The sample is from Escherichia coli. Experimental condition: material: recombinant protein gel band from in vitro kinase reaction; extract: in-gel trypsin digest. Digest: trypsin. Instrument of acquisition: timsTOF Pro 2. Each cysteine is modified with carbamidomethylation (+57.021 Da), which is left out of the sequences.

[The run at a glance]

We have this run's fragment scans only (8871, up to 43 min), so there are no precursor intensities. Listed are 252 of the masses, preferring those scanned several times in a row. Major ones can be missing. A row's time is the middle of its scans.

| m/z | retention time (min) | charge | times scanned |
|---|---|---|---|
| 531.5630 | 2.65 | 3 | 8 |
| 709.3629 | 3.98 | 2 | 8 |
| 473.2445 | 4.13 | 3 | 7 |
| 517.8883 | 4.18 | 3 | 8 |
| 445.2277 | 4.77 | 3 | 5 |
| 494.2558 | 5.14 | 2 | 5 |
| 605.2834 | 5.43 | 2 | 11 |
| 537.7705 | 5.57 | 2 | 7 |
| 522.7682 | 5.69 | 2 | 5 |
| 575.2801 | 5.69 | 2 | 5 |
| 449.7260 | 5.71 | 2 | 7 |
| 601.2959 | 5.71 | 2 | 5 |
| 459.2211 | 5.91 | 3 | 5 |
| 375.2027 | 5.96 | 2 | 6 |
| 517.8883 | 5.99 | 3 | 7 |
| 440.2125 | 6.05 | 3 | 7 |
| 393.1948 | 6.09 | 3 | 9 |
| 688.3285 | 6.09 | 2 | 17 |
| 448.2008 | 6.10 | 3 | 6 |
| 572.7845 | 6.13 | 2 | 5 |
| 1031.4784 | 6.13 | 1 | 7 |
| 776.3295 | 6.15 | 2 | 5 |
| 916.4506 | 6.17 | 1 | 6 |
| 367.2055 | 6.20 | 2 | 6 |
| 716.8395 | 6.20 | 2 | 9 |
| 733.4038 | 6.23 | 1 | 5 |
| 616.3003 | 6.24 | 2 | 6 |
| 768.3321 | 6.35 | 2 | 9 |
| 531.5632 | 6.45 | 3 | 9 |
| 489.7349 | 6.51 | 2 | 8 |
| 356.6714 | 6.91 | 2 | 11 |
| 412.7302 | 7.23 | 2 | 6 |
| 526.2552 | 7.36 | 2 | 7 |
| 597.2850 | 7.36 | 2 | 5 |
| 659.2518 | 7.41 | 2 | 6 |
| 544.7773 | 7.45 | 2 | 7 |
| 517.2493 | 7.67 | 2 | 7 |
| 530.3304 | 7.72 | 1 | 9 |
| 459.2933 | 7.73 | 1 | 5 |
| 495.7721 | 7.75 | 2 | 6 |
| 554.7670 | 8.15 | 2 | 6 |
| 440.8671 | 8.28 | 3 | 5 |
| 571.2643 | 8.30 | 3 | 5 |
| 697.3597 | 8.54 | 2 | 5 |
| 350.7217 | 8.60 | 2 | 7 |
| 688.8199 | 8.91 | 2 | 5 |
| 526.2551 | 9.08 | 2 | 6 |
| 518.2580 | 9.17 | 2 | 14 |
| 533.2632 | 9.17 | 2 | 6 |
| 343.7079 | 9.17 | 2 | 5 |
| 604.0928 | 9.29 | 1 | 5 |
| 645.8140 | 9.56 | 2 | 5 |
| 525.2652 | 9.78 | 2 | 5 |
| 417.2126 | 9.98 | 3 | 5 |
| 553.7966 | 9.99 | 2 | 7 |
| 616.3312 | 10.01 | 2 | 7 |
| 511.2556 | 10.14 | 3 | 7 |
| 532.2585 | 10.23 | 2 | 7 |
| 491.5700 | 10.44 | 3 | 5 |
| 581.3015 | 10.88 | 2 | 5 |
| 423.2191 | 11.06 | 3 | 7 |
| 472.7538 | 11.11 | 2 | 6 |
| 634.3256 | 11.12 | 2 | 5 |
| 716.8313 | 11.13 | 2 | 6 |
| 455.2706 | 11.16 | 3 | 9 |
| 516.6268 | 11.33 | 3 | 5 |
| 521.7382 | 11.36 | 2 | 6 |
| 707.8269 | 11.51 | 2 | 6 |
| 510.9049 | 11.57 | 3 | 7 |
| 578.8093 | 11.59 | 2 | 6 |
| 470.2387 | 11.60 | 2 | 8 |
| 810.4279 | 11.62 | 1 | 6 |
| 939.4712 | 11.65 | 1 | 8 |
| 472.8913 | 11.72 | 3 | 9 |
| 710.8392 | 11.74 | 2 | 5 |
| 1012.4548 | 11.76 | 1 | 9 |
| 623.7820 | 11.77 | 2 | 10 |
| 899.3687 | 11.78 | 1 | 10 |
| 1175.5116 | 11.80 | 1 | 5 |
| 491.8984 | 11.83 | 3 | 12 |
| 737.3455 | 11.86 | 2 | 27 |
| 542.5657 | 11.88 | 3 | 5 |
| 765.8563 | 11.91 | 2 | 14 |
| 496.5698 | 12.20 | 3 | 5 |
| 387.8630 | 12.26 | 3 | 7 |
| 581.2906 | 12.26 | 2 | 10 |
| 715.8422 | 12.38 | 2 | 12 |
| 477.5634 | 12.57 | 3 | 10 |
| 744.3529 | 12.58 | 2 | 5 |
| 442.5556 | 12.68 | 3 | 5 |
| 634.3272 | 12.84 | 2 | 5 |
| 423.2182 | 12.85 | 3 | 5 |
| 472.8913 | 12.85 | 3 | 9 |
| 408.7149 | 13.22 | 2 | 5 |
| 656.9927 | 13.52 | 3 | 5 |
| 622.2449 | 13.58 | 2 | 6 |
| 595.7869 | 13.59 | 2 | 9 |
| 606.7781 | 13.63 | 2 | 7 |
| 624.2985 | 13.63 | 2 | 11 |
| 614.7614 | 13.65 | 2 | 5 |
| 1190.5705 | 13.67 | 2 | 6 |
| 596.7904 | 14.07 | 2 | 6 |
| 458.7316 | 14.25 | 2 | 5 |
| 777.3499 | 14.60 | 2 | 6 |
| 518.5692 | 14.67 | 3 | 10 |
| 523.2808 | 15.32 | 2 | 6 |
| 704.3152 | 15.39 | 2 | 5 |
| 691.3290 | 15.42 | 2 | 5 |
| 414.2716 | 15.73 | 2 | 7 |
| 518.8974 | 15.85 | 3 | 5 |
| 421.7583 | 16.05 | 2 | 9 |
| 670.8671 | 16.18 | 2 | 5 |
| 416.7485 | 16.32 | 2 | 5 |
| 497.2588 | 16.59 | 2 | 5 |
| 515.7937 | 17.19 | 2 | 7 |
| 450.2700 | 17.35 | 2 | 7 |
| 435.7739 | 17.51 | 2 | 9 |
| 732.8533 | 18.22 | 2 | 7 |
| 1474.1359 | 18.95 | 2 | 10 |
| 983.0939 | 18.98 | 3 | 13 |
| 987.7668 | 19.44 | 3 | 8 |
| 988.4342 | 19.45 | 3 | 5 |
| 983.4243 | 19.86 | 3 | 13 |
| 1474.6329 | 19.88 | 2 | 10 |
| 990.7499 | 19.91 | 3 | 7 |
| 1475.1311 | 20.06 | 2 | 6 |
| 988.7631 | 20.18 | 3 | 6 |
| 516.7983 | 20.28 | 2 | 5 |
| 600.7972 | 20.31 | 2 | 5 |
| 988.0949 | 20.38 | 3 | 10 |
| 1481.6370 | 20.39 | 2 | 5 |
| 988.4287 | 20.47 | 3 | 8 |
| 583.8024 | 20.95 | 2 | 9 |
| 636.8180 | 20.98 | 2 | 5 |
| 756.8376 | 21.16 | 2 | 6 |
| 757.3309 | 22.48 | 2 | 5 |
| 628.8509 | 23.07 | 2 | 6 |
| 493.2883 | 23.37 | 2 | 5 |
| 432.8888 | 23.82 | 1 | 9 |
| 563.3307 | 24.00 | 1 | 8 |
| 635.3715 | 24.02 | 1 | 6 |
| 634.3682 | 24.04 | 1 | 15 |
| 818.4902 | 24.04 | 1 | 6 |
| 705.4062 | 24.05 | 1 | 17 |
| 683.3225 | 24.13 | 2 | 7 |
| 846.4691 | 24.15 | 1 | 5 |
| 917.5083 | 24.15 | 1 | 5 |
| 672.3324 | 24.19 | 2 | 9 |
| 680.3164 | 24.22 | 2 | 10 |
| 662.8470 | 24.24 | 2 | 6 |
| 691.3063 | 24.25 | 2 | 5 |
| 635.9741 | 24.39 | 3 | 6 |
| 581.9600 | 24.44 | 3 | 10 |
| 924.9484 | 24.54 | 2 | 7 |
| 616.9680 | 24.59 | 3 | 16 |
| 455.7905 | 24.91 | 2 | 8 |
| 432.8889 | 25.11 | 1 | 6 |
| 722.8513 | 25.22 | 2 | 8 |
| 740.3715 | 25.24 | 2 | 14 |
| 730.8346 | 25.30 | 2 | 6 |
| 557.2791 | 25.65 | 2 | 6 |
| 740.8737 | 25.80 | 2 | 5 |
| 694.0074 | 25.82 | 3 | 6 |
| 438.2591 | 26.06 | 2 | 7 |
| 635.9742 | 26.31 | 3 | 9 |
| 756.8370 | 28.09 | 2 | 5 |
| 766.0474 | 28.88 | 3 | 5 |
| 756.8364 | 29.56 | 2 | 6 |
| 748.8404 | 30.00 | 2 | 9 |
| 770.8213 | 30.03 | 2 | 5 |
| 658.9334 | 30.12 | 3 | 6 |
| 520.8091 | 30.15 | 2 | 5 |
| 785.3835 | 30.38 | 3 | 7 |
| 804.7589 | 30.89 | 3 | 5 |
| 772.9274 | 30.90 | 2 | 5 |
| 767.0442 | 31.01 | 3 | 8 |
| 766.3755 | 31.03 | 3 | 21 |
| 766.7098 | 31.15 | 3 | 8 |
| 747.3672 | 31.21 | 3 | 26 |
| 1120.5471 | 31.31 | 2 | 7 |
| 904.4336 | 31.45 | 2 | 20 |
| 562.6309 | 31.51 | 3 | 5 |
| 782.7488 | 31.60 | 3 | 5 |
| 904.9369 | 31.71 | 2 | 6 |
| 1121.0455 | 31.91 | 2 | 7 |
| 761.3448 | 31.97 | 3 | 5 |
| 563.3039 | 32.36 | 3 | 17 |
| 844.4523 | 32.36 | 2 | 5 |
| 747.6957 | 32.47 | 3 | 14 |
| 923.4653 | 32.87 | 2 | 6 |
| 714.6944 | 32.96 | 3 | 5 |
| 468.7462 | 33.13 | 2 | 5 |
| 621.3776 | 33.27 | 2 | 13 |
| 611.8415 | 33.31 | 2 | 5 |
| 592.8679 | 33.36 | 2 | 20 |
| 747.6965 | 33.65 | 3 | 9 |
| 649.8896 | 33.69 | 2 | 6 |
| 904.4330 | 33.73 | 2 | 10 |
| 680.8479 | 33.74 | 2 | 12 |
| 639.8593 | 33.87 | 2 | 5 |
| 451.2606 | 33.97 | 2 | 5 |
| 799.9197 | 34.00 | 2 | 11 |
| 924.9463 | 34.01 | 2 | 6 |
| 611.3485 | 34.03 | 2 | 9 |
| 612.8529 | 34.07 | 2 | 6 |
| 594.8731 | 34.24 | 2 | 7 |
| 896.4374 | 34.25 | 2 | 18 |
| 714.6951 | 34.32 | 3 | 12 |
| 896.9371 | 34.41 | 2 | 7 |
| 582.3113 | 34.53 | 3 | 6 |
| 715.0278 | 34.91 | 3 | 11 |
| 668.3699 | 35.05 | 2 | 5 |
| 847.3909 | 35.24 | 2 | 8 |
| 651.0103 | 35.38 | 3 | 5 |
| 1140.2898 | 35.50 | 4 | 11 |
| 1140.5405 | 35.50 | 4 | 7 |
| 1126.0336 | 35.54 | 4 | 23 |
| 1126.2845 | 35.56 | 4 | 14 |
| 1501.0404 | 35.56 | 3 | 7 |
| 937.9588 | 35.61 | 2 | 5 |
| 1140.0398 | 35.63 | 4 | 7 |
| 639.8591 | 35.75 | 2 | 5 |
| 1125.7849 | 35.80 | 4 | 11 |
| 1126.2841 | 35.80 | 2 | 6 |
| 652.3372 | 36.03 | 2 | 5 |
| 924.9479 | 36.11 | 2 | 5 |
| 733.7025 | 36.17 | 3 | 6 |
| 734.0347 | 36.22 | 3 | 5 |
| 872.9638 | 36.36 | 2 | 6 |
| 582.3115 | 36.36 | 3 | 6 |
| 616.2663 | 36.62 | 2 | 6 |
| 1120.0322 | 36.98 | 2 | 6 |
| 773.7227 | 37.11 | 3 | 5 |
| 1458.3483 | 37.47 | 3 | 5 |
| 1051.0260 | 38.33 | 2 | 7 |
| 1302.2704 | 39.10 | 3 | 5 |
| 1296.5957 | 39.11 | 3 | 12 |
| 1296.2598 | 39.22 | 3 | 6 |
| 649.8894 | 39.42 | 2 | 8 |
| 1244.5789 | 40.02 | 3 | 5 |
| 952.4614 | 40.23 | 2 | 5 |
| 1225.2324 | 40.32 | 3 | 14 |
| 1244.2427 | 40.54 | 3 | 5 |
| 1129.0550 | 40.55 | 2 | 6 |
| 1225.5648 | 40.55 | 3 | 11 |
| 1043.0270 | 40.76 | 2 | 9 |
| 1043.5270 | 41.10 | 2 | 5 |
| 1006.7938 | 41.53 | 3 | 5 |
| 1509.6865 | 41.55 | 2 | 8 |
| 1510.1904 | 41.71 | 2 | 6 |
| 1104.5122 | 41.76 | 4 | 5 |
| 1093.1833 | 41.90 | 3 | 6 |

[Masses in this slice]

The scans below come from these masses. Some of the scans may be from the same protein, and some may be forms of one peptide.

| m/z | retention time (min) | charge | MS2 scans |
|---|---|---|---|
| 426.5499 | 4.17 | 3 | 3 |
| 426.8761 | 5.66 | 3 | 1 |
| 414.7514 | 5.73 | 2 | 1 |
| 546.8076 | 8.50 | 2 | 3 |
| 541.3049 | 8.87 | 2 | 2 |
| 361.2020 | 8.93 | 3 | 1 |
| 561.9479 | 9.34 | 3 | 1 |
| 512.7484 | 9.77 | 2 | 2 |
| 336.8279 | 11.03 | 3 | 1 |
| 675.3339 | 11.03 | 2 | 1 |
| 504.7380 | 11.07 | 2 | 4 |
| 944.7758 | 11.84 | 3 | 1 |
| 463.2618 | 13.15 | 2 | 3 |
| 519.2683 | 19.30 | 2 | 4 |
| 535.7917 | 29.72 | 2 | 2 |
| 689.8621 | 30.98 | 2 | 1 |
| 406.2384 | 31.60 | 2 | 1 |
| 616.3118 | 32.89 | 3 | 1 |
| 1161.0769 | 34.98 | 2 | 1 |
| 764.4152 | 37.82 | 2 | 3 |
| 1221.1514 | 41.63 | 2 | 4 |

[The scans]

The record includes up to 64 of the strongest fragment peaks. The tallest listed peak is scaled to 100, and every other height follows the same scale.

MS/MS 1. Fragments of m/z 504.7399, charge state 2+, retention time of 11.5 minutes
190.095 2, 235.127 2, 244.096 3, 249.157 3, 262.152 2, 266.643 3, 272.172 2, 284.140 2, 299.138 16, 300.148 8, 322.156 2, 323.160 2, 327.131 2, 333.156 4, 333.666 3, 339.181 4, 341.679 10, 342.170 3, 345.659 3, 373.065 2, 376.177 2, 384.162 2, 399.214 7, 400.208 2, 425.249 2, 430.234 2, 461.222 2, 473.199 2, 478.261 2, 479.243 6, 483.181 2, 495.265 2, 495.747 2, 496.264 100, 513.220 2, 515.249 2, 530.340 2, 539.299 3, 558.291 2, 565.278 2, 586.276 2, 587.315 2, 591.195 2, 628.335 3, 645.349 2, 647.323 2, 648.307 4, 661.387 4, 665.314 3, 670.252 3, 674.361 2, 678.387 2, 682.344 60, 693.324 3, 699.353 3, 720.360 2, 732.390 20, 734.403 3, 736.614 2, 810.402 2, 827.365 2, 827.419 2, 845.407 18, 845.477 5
Suggested sequence: YYWPHSR (98%)
Source protein: D-tagatose-1,6-bisphosphate aldolase subunit GatZ (gatZ, P0C8J8)
Peak identities:
262.152,y(2)
284.140,WP internal
299.138,a(2)
327.131,b(2)
333.156,y(5)-NH3 2+
341.679,y(5) 2+
399.214,y(3)
478.261,y(4)-H2O
479.243,y(4)-NH3
496.264,y(4)
513.220,b(3)
665.314,y(5)-NH3
682.344,y(5)
845.407,y(6)

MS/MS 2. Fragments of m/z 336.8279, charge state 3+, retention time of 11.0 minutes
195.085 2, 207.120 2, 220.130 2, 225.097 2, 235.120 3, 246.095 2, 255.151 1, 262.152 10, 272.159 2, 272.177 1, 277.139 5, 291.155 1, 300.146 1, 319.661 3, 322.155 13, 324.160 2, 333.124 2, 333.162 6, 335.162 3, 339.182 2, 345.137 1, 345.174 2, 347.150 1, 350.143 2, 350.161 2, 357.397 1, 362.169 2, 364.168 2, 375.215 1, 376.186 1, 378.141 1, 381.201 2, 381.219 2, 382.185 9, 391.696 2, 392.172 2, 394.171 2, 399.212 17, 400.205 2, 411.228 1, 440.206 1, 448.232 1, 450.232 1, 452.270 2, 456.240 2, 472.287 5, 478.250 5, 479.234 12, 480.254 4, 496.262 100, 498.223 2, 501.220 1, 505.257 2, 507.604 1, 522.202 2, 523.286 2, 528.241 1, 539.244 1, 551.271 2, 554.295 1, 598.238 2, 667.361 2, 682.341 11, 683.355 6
The same neutral mass as scan 1, in a different charge state and at about the same time. The peaks in common include that scan's y(2), y(3), y(4) and y(5).
Suggested sequence: YYWPHSR (95%)
Source protein: D-tagatose-1,6-bisphosphate aldolase subunit GatZ (gatZ, P0C8J8)
Peak identities:
225.097,HS internal
235.120,PH internal
262.152,y(2)
333.162,y(5)-NH3 2+
381.201,y(3)-H2O
382.185,y(3)-NH3
399.212,y(3)
478.250,y(4)-H2O
479.234,y(4)-NH3
496.262,y(4)
682.341,y(5)

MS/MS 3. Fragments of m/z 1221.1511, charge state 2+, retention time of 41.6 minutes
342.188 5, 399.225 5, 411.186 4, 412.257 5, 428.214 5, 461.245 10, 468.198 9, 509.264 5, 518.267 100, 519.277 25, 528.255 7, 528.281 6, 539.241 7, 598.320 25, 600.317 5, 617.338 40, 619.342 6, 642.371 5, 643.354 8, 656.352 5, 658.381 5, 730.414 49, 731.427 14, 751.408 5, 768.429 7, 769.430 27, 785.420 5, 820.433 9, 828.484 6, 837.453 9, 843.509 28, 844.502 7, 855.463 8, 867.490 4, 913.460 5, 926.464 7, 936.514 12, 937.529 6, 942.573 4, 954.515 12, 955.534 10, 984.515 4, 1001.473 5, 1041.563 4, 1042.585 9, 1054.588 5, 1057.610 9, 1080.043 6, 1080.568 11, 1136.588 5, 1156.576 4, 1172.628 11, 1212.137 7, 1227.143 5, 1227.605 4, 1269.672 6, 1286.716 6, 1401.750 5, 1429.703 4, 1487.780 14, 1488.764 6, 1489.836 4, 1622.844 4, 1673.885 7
Suggested sequence: VALQDAGLSVSDIDDVILVGGQTR (99%)
Source protein: Chaperone protein DnaK (dnaK, P0A6Z0)
Peak identities:
412.257,b(4)
428.214,ALQD internal
461.245,y(4)
509.264,b(5)-H2O
518.267,y(5)
598.320,b(6)
600.317,y(6)-NH3
617.338,y(6)
643.354,y(12) 2+
730.414,y(7)
751.408,b(8)-NH3
768.429,b(8)
785.420,y(15)-NH3 2+
837.453,y(16) 2+
843.509,y(8)
855.463,b(9)
936.514,b(10)-H2O
942.573,y(9)
954.515,b(10)
1041.563,b(11)
1057.610,y(10)
1156.576,b(12)
1172.628,y(11)
1212.137,precursor-H2O 2+
1269.672,b(13)
1487.780,y(14)
1673.885,y(16)

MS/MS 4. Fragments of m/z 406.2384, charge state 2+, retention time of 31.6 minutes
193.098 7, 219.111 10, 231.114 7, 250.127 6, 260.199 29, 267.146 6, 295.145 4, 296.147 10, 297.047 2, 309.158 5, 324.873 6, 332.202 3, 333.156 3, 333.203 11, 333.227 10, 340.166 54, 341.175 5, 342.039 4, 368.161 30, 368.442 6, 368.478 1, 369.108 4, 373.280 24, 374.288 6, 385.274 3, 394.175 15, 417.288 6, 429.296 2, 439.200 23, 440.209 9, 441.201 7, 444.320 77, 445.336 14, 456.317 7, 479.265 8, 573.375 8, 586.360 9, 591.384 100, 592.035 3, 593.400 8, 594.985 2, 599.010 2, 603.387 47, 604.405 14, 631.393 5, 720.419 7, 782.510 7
Suggested sequence: EHTALIK (50%)
Source protein: Transposase for transposon gamma-delta (tnpA, Q00037), if the peptide is right
Peak identities:
260.199,y(2)
333.203,y(6)-NH3 2+
340.166,a(3)
368.161,b(3)
373.280,y(3)
439.200,b(4)
444.320,y(4)

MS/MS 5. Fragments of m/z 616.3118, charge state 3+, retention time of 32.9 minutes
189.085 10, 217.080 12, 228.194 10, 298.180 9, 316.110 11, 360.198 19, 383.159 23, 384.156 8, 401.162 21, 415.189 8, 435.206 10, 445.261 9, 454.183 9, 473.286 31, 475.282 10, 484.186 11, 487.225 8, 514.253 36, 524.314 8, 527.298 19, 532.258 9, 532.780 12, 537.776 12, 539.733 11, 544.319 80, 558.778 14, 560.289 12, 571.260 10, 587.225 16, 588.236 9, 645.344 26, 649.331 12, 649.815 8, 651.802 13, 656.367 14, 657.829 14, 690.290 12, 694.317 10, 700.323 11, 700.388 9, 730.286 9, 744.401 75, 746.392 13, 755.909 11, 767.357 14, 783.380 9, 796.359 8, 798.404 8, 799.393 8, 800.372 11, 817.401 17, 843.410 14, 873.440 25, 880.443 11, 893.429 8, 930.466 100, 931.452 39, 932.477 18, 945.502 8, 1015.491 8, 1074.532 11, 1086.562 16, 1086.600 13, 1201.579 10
Suggested sequence: no reliable match

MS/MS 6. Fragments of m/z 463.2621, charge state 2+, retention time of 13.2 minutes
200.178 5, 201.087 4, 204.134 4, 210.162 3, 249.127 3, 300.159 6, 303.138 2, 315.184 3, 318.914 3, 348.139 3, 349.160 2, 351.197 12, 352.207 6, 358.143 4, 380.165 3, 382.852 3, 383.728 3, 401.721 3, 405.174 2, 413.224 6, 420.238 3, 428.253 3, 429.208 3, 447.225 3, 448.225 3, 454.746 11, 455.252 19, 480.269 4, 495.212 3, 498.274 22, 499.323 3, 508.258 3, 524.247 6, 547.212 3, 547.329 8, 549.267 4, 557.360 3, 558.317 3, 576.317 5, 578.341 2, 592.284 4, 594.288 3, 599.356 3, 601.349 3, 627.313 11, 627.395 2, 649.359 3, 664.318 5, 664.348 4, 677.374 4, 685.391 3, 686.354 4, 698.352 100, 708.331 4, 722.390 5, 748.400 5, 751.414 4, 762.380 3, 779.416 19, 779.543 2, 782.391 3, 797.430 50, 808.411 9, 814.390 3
Suggested sequence: KVAEFFGK (99%)
Source protein: Chaperone protein DnaK (dnaK, P0A6Z0)
Peak identities:
200.178,a(2)
201.087,AE internal
204.134,y(2)
210.162,b(2)-H2O
300.159,VAE internal
351.197,y(3)
428.253,b(4)
447.225,VAEF internal
454.746,precursor-NH3 2+
498.274,y(4)
627.313,y(5)
698.352,y(6)
722.390,b(6)
751.414,a(7)
762.380,b(7)-NH3
779.416,b(7)
797.430,y(7)

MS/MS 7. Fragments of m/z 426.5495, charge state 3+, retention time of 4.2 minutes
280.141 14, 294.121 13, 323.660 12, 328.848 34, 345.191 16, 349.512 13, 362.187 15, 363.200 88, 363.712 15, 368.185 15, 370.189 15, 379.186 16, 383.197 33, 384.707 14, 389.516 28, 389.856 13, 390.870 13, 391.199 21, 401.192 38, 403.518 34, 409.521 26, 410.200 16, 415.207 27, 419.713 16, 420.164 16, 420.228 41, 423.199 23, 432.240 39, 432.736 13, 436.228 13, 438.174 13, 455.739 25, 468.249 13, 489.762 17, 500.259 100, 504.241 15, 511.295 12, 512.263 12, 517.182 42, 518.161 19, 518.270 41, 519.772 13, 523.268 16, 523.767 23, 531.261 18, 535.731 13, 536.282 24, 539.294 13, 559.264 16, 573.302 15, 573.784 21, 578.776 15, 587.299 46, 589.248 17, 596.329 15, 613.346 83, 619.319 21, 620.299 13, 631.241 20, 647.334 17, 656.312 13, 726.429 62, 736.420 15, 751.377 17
Suggested sequence: NQGDHLLHSTR (99%)
Source protein: Chaperone protein DnaK (dnaK, P0A6Z0)
Peak identities:
345.191,y(3)-H2O
363.200,y(3)
363.712,y(6) 2+
423.199,GDHL internal
438.174,QGDH internal
489.762,y(8) 2+
500.259,y(4)
518.270,y(9) 2+
573.302,y(10)-H2O 2+
573.784,y(10)-NH3 2+
613.346,y(5)
726.429,y(6)

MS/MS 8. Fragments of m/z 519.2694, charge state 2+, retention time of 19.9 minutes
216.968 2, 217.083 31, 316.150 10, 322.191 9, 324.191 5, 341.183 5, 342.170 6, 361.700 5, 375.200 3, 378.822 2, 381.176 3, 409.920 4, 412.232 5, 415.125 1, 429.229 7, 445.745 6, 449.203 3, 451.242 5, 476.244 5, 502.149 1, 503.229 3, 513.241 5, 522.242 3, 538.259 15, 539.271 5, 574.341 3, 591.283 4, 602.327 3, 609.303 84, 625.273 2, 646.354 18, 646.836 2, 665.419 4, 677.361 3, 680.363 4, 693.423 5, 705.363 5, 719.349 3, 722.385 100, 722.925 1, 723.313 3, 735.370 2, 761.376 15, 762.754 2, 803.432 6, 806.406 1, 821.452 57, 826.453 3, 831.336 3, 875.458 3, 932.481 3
Suggested sequence: SEVLASEFR (99%)
Source protein: Uncharacterized electron transport protein YkgF (ykgF, P77536)
Peak identities:
217.083,b(2)
316.150,b(3)
322.191,y(2)
361.700,y(6) 2+
429.229,b(4)
538.259,y(4)
591.283,y(5)-H2O
609.303,y(5)
705.363,y(6)-NH3
722.385,y(6)
803.432,y(7)-H2O
821.452,y(7)
932.481,y(8)-H2O
Probably mixed in: YLDGLTAER (2+, m/z 519.27): y(3) 375.200, b(4) 449.203, y(4) 476.244, y(6) 646.354, y(7) 761.376

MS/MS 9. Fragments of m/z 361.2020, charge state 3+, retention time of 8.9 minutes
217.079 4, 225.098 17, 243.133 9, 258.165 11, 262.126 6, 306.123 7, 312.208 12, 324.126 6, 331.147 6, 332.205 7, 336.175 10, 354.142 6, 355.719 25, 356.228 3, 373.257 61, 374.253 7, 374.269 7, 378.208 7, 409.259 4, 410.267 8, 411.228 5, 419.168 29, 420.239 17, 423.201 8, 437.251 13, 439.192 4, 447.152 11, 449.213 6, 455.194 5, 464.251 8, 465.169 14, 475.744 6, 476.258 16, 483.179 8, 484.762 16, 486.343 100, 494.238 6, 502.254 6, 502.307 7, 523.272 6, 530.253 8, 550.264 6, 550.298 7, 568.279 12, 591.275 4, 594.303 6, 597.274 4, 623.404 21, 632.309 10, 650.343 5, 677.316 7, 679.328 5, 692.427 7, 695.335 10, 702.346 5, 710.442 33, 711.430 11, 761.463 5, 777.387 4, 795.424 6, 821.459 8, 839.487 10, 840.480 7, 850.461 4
Suggested sequence: LEESHIVVR (90%)
Source protein: Alpha-galactosidase (melA, P06720)
Peak identities:
225.098,SH internal
243.133,b(2)
312.208,y(5) 2+
354.142,ESH internal
355.719,y(6) 2+
356.228,y(3)-NH3
373.257,y(3)
411.228,y(7)-H2O 2+
420.239,y(7) 2+
437.251,SHIV internal
484.762,y(8) 2+
486.343,y(4)
623.404,y(5)
692.427,y(6)-H2O
710.442,y(6)
821.459,y(7)-H2O
839.487,y(7)

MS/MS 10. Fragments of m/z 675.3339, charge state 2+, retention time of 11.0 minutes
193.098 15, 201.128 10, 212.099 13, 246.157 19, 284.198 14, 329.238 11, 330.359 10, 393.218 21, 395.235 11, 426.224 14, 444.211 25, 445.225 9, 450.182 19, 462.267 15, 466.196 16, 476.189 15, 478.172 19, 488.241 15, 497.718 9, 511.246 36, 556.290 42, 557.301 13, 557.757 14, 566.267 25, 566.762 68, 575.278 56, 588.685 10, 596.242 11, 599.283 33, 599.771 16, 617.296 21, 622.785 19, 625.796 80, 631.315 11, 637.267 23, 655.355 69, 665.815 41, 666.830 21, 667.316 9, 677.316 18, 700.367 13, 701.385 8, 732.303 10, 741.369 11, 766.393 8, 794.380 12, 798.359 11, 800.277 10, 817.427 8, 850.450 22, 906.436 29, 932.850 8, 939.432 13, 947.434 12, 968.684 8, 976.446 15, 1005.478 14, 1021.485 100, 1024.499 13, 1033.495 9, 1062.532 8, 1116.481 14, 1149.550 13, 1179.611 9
Suggested sequence: VTQN[Deamidated]GGHVYFAR (98%)
Source protein: Uncharacterized electron transport protein YkgF (ykgF, P77536)
Peak identities:
246.157,y(2)
393.218,y(3)
444.211,b(4)
445.225,y(8)-NH3 2+
511.246,y(9) 2+
556.290,y(4)
566.762,y(10)-NH3 2+
575.278,y(10) 2+
617.296,y(11)-NH3 2+
625.796,y(11) 2+
655.355,y(5)
666.830,precursor-NH3 2+
794.380,b(8)
939.432,b(9)-H2O
1021.485,y(9)
1149.550,y(10)

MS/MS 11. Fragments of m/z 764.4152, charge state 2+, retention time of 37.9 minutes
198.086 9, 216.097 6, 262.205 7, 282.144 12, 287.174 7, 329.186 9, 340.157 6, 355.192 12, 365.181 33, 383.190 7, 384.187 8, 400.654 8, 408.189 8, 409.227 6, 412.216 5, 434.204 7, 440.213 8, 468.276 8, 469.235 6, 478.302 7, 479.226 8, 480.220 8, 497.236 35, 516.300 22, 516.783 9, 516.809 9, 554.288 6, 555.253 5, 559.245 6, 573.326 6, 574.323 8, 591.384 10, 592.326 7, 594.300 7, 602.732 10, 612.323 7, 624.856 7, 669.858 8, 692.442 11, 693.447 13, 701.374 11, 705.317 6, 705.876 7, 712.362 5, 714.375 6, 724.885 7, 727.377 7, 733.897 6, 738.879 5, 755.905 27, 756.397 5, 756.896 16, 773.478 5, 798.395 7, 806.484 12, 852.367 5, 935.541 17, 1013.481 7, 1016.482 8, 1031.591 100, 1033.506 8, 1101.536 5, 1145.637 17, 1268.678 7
Suggested sequence: [Gln->pyro-Glu]-QAVTNPQNTLFAIK (99%)
Source protein: Chaperone protein DnaK (dnaK, P0A6Z0)
Peak identities:
198.086,TN-H2O internal
216.097,TN internal
282.144,b(3)
365.181,b(4)-H2O
383.190,b(4)
478.302,y(4)
479.226,b(5)-H2O
497.236,b(5)
516.300,y(9) 2+
573.326,y(10) 2+
591.384,y(5)
594.300,b(6)
692.442,y(6)
705.317,b(7)-NH3
755.905,precursor-NH3 2+
806.484,y(7)
1031.591,y(9)
1033.506,b(10)-NH3
1145.637,y(10)

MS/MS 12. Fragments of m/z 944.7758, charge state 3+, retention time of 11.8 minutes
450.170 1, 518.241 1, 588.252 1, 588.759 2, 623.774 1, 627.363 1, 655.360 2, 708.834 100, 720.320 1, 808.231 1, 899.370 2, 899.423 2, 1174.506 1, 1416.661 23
Suggested sequence: none found

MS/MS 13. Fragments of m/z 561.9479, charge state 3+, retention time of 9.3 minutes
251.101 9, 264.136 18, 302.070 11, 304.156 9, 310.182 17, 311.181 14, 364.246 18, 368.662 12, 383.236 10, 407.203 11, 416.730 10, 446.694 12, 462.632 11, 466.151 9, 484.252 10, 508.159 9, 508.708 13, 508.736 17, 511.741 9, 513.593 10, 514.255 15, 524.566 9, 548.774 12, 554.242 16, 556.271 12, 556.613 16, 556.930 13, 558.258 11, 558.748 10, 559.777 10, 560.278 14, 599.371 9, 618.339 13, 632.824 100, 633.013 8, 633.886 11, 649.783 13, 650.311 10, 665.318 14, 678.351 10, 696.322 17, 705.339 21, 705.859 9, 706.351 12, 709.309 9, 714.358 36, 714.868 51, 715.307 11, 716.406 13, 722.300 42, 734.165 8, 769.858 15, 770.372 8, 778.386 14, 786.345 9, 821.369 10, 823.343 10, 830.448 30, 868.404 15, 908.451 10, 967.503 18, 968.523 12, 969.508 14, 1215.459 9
Suggested sequence: GAQYPAEHNVGHLYK (99%)
Source protein: Quinone-dependent D-lactate dehydrogenase (dld, P06149)
Peak identities:
310.182,y(2)
484.252,y(8) 2+
548.774,y(9) 2+
554.242,b(11)-NH3 2+
556.271,precursor-NH3 3+
632.824,y(11) 2+
705.339,y(12)-H2O 2+
714.358,y(12) 2+
716.406,y(6)
769.858,y(13)-NH3 2+
778.386,y(13) 2+
830.448,y(7)
967.503,y(8)

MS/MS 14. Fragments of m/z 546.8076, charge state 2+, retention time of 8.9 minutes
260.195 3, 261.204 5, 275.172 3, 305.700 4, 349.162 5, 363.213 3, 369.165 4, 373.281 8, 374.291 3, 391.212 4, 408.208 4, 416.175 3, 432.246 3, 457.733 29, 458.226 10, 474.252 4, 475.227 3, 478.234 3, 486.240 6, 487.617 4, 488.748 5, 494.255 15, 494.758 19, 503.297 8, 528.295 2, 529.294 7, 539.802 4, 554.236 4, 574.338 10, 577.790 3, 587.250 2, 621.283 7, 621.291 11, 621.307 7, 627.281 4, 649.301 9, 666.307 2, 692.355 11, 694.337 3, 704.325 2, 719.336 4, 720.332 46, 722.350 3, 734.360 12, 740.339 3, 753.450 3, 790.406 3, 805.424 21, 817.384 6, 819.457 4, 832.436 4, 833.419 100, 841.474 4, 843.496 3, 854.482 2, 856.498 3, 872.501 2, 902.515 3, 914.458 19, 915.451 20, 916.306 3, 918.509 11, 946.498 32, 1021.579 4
Suggested sequence: AYREEAIIK (98%)
Source protein: Tryptophanase (tnaA, Q8XB34)
Peak identities:
260.195,y(2)
363.213,a(3)
373.281,y(3)
391.212,b(3)
408.208,b(7)-H2O 2+
649.301,b(5)
720.332,b(6)
805.424,a(7)
833.419,b(7)
841.474,y(7)-NH3
918.509,a(8)
946.498,b(8)
1021.579,y(8)

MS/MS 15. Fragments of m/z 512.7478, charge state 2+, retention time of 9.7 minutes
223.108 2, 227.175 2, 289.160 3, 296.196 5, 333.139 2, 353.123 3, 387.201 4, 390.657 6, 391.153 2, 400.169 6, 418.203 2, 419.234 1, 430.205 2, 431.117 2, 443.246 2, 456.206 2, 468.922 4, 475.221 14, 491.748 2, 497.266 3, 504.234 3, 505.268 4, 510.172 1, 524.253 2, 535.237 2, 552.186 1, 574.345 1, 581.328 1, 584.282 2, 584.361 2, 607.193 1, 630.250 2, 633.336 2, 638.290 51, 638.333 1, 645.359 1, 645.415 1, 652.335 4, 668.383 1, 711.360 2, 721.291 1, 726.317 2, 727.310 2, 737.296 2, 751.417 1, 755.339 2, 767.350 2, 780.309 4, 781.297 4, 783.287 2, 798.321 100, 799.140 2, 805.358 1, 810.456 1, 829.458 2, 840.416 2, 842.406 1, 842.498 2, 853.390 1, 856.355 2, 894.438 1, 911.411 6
Suggested sequence: LICYGENR (99%)
Source protein: Biotin carboxylase (accC, Q8X9B6)
Peak identities:
227.175,b(2)
289.160,y(2)
387.201,b(3)
390.657,y(6)-H2O 2+
391.153,y(6)-NH3 2+
418.203,y(3)
456.206,y(7) 2+
475.221,y(4)
504.234,precursor-NH3 2+
638.290,y(5)
780.309,y(6)-H2O
781.297,y(6)-NH3
798.321,y(6)
911.411,y(7)

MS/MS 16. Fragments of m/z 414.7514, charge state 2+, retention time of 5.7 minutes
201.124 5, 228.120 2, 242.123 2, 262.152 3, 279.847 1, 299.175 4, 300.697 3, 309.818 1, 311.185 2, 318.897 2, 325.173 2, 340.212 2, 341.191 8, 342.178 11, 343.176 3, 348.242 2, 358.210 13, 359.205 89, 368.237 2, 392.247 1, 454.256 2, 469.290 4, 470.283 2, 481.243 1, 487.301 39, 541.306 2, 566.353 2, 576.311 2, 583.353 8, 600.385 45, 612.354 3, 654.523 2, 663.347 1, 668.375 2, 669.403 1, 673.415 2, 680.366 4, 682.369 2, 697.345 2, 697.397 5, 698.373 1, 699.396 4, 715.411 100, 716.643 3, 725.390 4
Suggested sequence: IDIKPSR (99%)
Source protein: Alpha-galactosidase (melA, P06720)
Peak identities:
201.124,a(2)
262.152,y(2)
300.697,y(5) 2+
341.191,y(3)-H2O
342.178,y(3)-NH3
358.210,y(6) 2+
359.205,y(3)
469.290,y(4)-H2O
487.301,y(4)
583.353,y(5)-NH3
600.385,y(5)
697.397,y(6)-H2O
715.411,y(6)

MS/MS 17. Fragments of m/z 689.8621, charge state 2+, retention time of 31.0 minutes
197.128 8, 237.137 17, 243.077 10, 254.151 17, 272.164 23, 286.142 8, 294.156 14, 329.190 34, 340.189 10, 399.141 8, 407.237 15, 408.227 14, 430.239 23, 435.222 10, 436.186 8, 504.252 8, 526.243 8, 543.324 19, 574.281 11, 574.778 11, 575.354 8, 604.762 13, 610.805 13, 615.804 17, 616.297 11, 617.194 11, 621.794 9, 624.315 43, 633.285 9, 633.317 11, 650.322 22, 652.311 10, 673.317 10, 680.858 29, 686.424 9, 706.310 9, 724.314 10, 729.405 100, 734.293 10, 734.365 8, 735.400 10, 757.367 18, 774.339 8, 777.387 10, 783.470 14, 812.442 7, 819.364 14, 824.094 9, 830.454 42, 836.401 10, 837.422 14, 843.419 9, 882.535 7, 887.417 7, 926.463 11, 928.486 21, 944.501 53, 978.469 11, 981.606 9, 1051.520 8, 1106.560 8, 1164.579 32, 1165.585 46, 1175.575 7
Suggested sequence: LTGYNTWLTGPR (99%)
Source protein: Uncharacterized electron transport protein YkgF (ykgF, P77536)
Peak identities:
197.128,b(2)-H2O
254.151,b(3)-H2O
272.164,b(3)
329.190,y(3)
430.239,y(4)
435.222,b(4)
436.186,TGYN internal
543.324,y(5)
574.281,y(10)-NH3 2+
574.778,y(10)-NH3 2+ isotope
624.315,y(11)-H2O 2+
633.285,b(6)-NH3
633.317,y(11) 2+
650.322,b(6)
680.858,precursor-H2O 2+
729.405,y(6)
812.442,y(7)-H2O
819.364,b(7)-NH3
830.454,y(7)
836.401,b(7)
944.501,y(8)
1164.579,y(10)
1165.585,y(10) isotope

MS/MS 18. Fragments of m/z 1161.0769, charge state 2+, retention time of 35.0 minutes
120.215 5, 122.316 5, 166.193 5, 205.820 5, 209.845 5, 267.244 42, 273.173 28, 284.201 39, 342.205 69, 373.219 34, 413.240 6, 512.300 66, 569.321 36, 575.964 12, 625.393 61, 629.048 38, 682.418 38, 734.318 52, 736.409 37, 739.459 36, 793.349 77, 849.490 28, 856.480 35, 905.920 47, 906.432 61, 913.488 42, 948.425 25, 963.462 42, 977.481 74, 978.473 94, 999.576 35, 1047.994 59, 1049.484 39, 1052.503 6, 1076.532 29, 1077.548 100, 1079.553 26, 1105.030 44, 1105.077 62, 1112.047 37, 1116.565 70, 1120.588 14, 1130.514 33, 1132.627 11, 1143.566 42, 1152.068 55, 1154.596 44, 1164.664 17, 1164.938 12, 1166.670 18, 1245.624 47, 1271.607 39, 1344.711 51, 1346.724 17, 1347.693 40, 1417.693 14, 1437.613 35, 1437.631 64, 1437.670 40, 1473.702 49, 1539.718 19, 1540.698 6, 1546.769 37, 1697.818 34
Suggested sequence: IIGIDLGTTNSCVAIM[Oxidation]DGTTPR (99%)
Source protein: Chaperone protein DnaK (dnaK, P0A6Z0)
Peak identities:
284.201,b(3)
342.205,IDL internal
373.219,y(3)
512.300,b(5)
625.393,b(6)
682.418,b(7)
793.349,y(7)
906.432,y(8)
977.481,y(9)
1047.994,y(20) 2+
1076.532,y(10)
1152.068,precursor-H2O 2+
1245.624,b(12)
1437.631,y(13)

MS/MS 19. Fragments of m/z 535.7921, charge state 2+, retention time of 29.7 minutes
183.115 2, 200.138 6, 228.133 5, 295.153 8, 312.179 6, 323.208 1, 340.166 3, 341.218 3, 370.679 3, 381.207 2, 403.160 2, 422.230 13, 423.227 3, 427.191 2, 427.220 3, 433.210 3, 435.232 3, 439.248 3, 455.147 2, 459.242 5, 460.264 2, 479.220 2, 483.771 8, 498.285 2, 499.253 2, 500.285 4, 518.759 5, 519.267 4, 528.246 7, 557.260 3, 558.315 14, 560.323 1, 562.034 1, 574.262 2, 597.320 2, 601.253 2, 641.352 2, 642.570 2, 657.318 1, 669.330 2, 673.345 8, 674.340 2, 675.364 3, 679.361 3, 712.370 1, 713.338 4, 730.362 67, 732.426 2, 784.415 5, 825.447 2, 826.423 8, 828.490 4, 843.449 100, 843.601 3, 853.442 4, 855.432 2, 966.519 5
Suggested sequence: NILGDVFHR (99%)
Source protein: Alpha-galactosidase (melA, P06720)
Peak identities:
200.138,a(2)
228.133,b(2)
295.153,y(2)-NH3
312.179,y(2)
323.208,b(3)-H2O
341.218,b(3)
381.207,b(4)-NH3
422.230,y(7) 2+
459.242,y(3)
558.315,y(4)
673.345,y(5)
713.338,y(6)-NH3
730.362,y(6)
825.447,y(7)-H2O
826.423,y(7)-NH3
843.449,y(7)

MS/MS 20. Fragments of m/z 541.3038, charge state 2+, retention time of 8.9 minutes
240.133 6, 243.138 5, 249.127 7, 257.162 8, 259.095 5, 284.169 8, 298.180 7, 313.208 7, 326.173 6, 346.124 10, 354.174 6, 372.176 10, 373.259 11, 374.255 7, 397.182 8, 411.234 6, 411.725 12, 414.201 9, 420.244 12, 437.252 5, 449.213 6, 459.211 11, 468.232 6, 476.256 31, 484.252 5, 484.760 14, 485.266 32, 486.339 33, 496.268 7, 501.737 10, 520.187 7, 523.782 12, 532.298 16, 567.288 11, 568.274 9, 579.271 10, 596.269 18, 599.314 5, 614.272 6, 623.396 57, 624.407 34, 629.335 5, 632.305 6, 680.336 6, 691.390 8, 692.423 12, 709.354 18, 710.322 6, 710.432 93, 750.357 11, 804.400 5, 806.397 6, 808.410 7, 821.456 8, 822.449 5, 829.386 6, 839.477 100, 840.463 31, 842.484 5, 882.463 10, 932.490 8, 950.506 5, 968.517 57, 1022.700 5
Same neutral mass as scan 9, at another charge and at about the same time. Shared peaks include scan 9's b(2), y(3), y(4), y(5), y(6), y(7), y(7) 2+ and y(8) 2+.
Suggested sequence: LEESHIVVR (99%)
Source protein: Alpha-galactosidase (melA, P06720)
Peak identities:
243.138,b(2)
257.162,y(2)-NH3
259.095,EE internal
346.124,EES internal
372.176,b(3)
373.259,y(3)
411.234,y(7)-H2O 2+
411.725,y(7)-NH3 2+
420.244,y(7) 2+
437.252,SHIV internal
459.211,b(4)
476.256,y(8)-NH3 2+
484.760,y(8) 2+
486.339,y(4)
532.298,precursor-H2O 2+
568.274,a(5)
596.269,b(5)
623.396,y(5)
692.423,y(6)-H2O
709.354,b(6)
710.432,y(6)
808.410,b(7)
821.456,y(7)-H2O
822.449,y(7)-NH3
839.477,y(7)
950.506,y(8)-H2O
968.517,y(8)

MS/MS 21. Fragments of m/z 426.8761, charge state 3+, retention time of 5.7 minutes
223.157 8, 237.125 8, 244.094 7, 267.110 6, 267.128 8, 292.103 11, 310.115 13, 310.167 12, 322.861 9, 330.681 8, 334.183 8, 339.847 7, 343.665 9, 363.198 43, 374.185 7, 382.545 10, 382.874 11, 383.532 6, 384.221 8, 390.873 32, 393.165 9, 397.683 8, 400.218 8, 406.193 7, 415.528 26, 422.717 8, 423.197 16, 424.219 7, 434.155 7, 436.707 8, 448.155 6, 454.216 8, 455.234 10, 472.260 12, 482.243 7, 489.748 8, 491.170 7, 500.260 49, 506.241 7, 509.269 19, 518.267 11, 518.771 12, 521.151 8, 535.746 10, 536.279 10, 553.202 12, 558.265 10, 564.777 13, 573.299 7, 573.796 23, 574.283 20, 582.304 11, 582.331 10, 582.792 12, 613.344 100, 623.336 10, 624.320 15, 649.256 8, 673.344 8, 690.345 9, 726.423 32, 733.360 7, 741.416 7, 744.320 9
Compared with scan 7, this peptide measures about 0.98 Da heavier. Recurring here: that scan's y(3), y(4), y(5), y(6) and y(9) 2+.
Suggested sequence: NQ[Deamidated]GDHLLHSTR (55%); alternatively N[Deamidated]QGDHLLHSTR (40%)
Source protein: Chaperone protein DnaK (dnaK, P0A6Z0)
Peak identities, taking the likeliest candidate:
244.094,b(2)
310.115,GDH internal
363.198,y(3)
423.197,GDHL internal
482.243,y(4)-H2O
500.260,y(4)
509.269,y(9)-H2O 2+
518.267,y(9) 2+
518.771,y(9) 2+ isotope
553.202,b(5)
573.796,y(10)-H2O 2+
574.283,y(10)-NH3 2+
582.792,y(10) 2+
613.344,y(5)
649.256,b(6)-NH3
726.423,y(6)

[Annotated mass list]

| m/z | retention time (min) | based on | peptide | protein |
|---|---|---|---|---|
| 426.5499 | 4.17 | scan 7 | NQGDHLLHSTR | dnaK |
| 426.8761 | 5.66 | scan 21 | NQ[Deamidated]GDHLLHSTR (site uncertain) | dnaK |
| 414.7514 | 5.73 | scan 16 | IDIKPSR | melA |
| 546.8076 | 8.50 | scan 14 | AYREEAIIK | tnaA |
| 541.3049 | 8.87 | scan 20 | LEESHIVVR | melA |
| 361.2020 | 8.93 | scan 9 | LEESHIVVR | melA |
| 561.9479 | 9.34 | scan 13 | GAQYPAEHNVGHLYK | dld |
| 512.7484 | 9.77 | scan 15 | LICYGENR | accC |
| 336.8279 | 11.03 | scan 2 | YYWPHSR | gatZ |
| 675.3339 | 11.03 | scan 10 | VTQN[Deamidated]GGHVYFAR | ykgF |
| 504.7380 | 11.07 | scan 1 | YYWPHSR | gatZ |
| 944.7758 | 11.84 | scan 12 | unknown | - |
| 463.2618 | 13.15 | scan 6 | KVAEFFGK | dnaK |
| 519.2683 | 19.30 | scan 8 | SEVLASEFR | ykgF |
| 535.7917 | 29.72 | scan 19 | NILGDVFHR | melA |
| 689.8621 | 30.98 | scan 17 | LTGYNTWLTGPR | ykgF |
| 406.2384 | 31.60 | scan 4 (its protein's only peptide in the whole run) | EHTALIK (uncertain) | tnpA, if the peptide is right (rests on one peptide) |
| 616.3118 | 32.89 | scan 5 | unknown | - |
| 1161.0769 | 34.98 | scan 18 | IIGIDLGTTNSCVAIM[Oxidation]DGTTPR | dnaK |
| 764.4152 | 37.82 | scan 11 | [Gln->pyro-Glu]-QAVTNPQNTLFAIK | dnaK |
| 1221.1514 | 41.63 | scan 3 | VALQDAGLSVSDIDDVILVGGQTR | dnaK |

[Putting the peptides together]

- Scans 3, 6, 7, 11, 18 and 21: 5 peptides of Chaperone protein DnaK (dnaK, P0A6Z0). These scans cover residues 4-25, 57-70, 322-345, 352-359 and 537-547 of its 638 residues.
- Scans 8, 10 and 17: 3 peptides of Uncharacterized electron transport protein YkgF (ykgF, P77536). These scans cover residues 77-88, 267-278 and 299-307 of its 475 residues.
- Scans 9, 16, 19 and 20: 3 peptides of Alpha-galactosidase (melA, P06720). These scans cover residues 20-28, 46-54 and 319-325 of its 451 residues.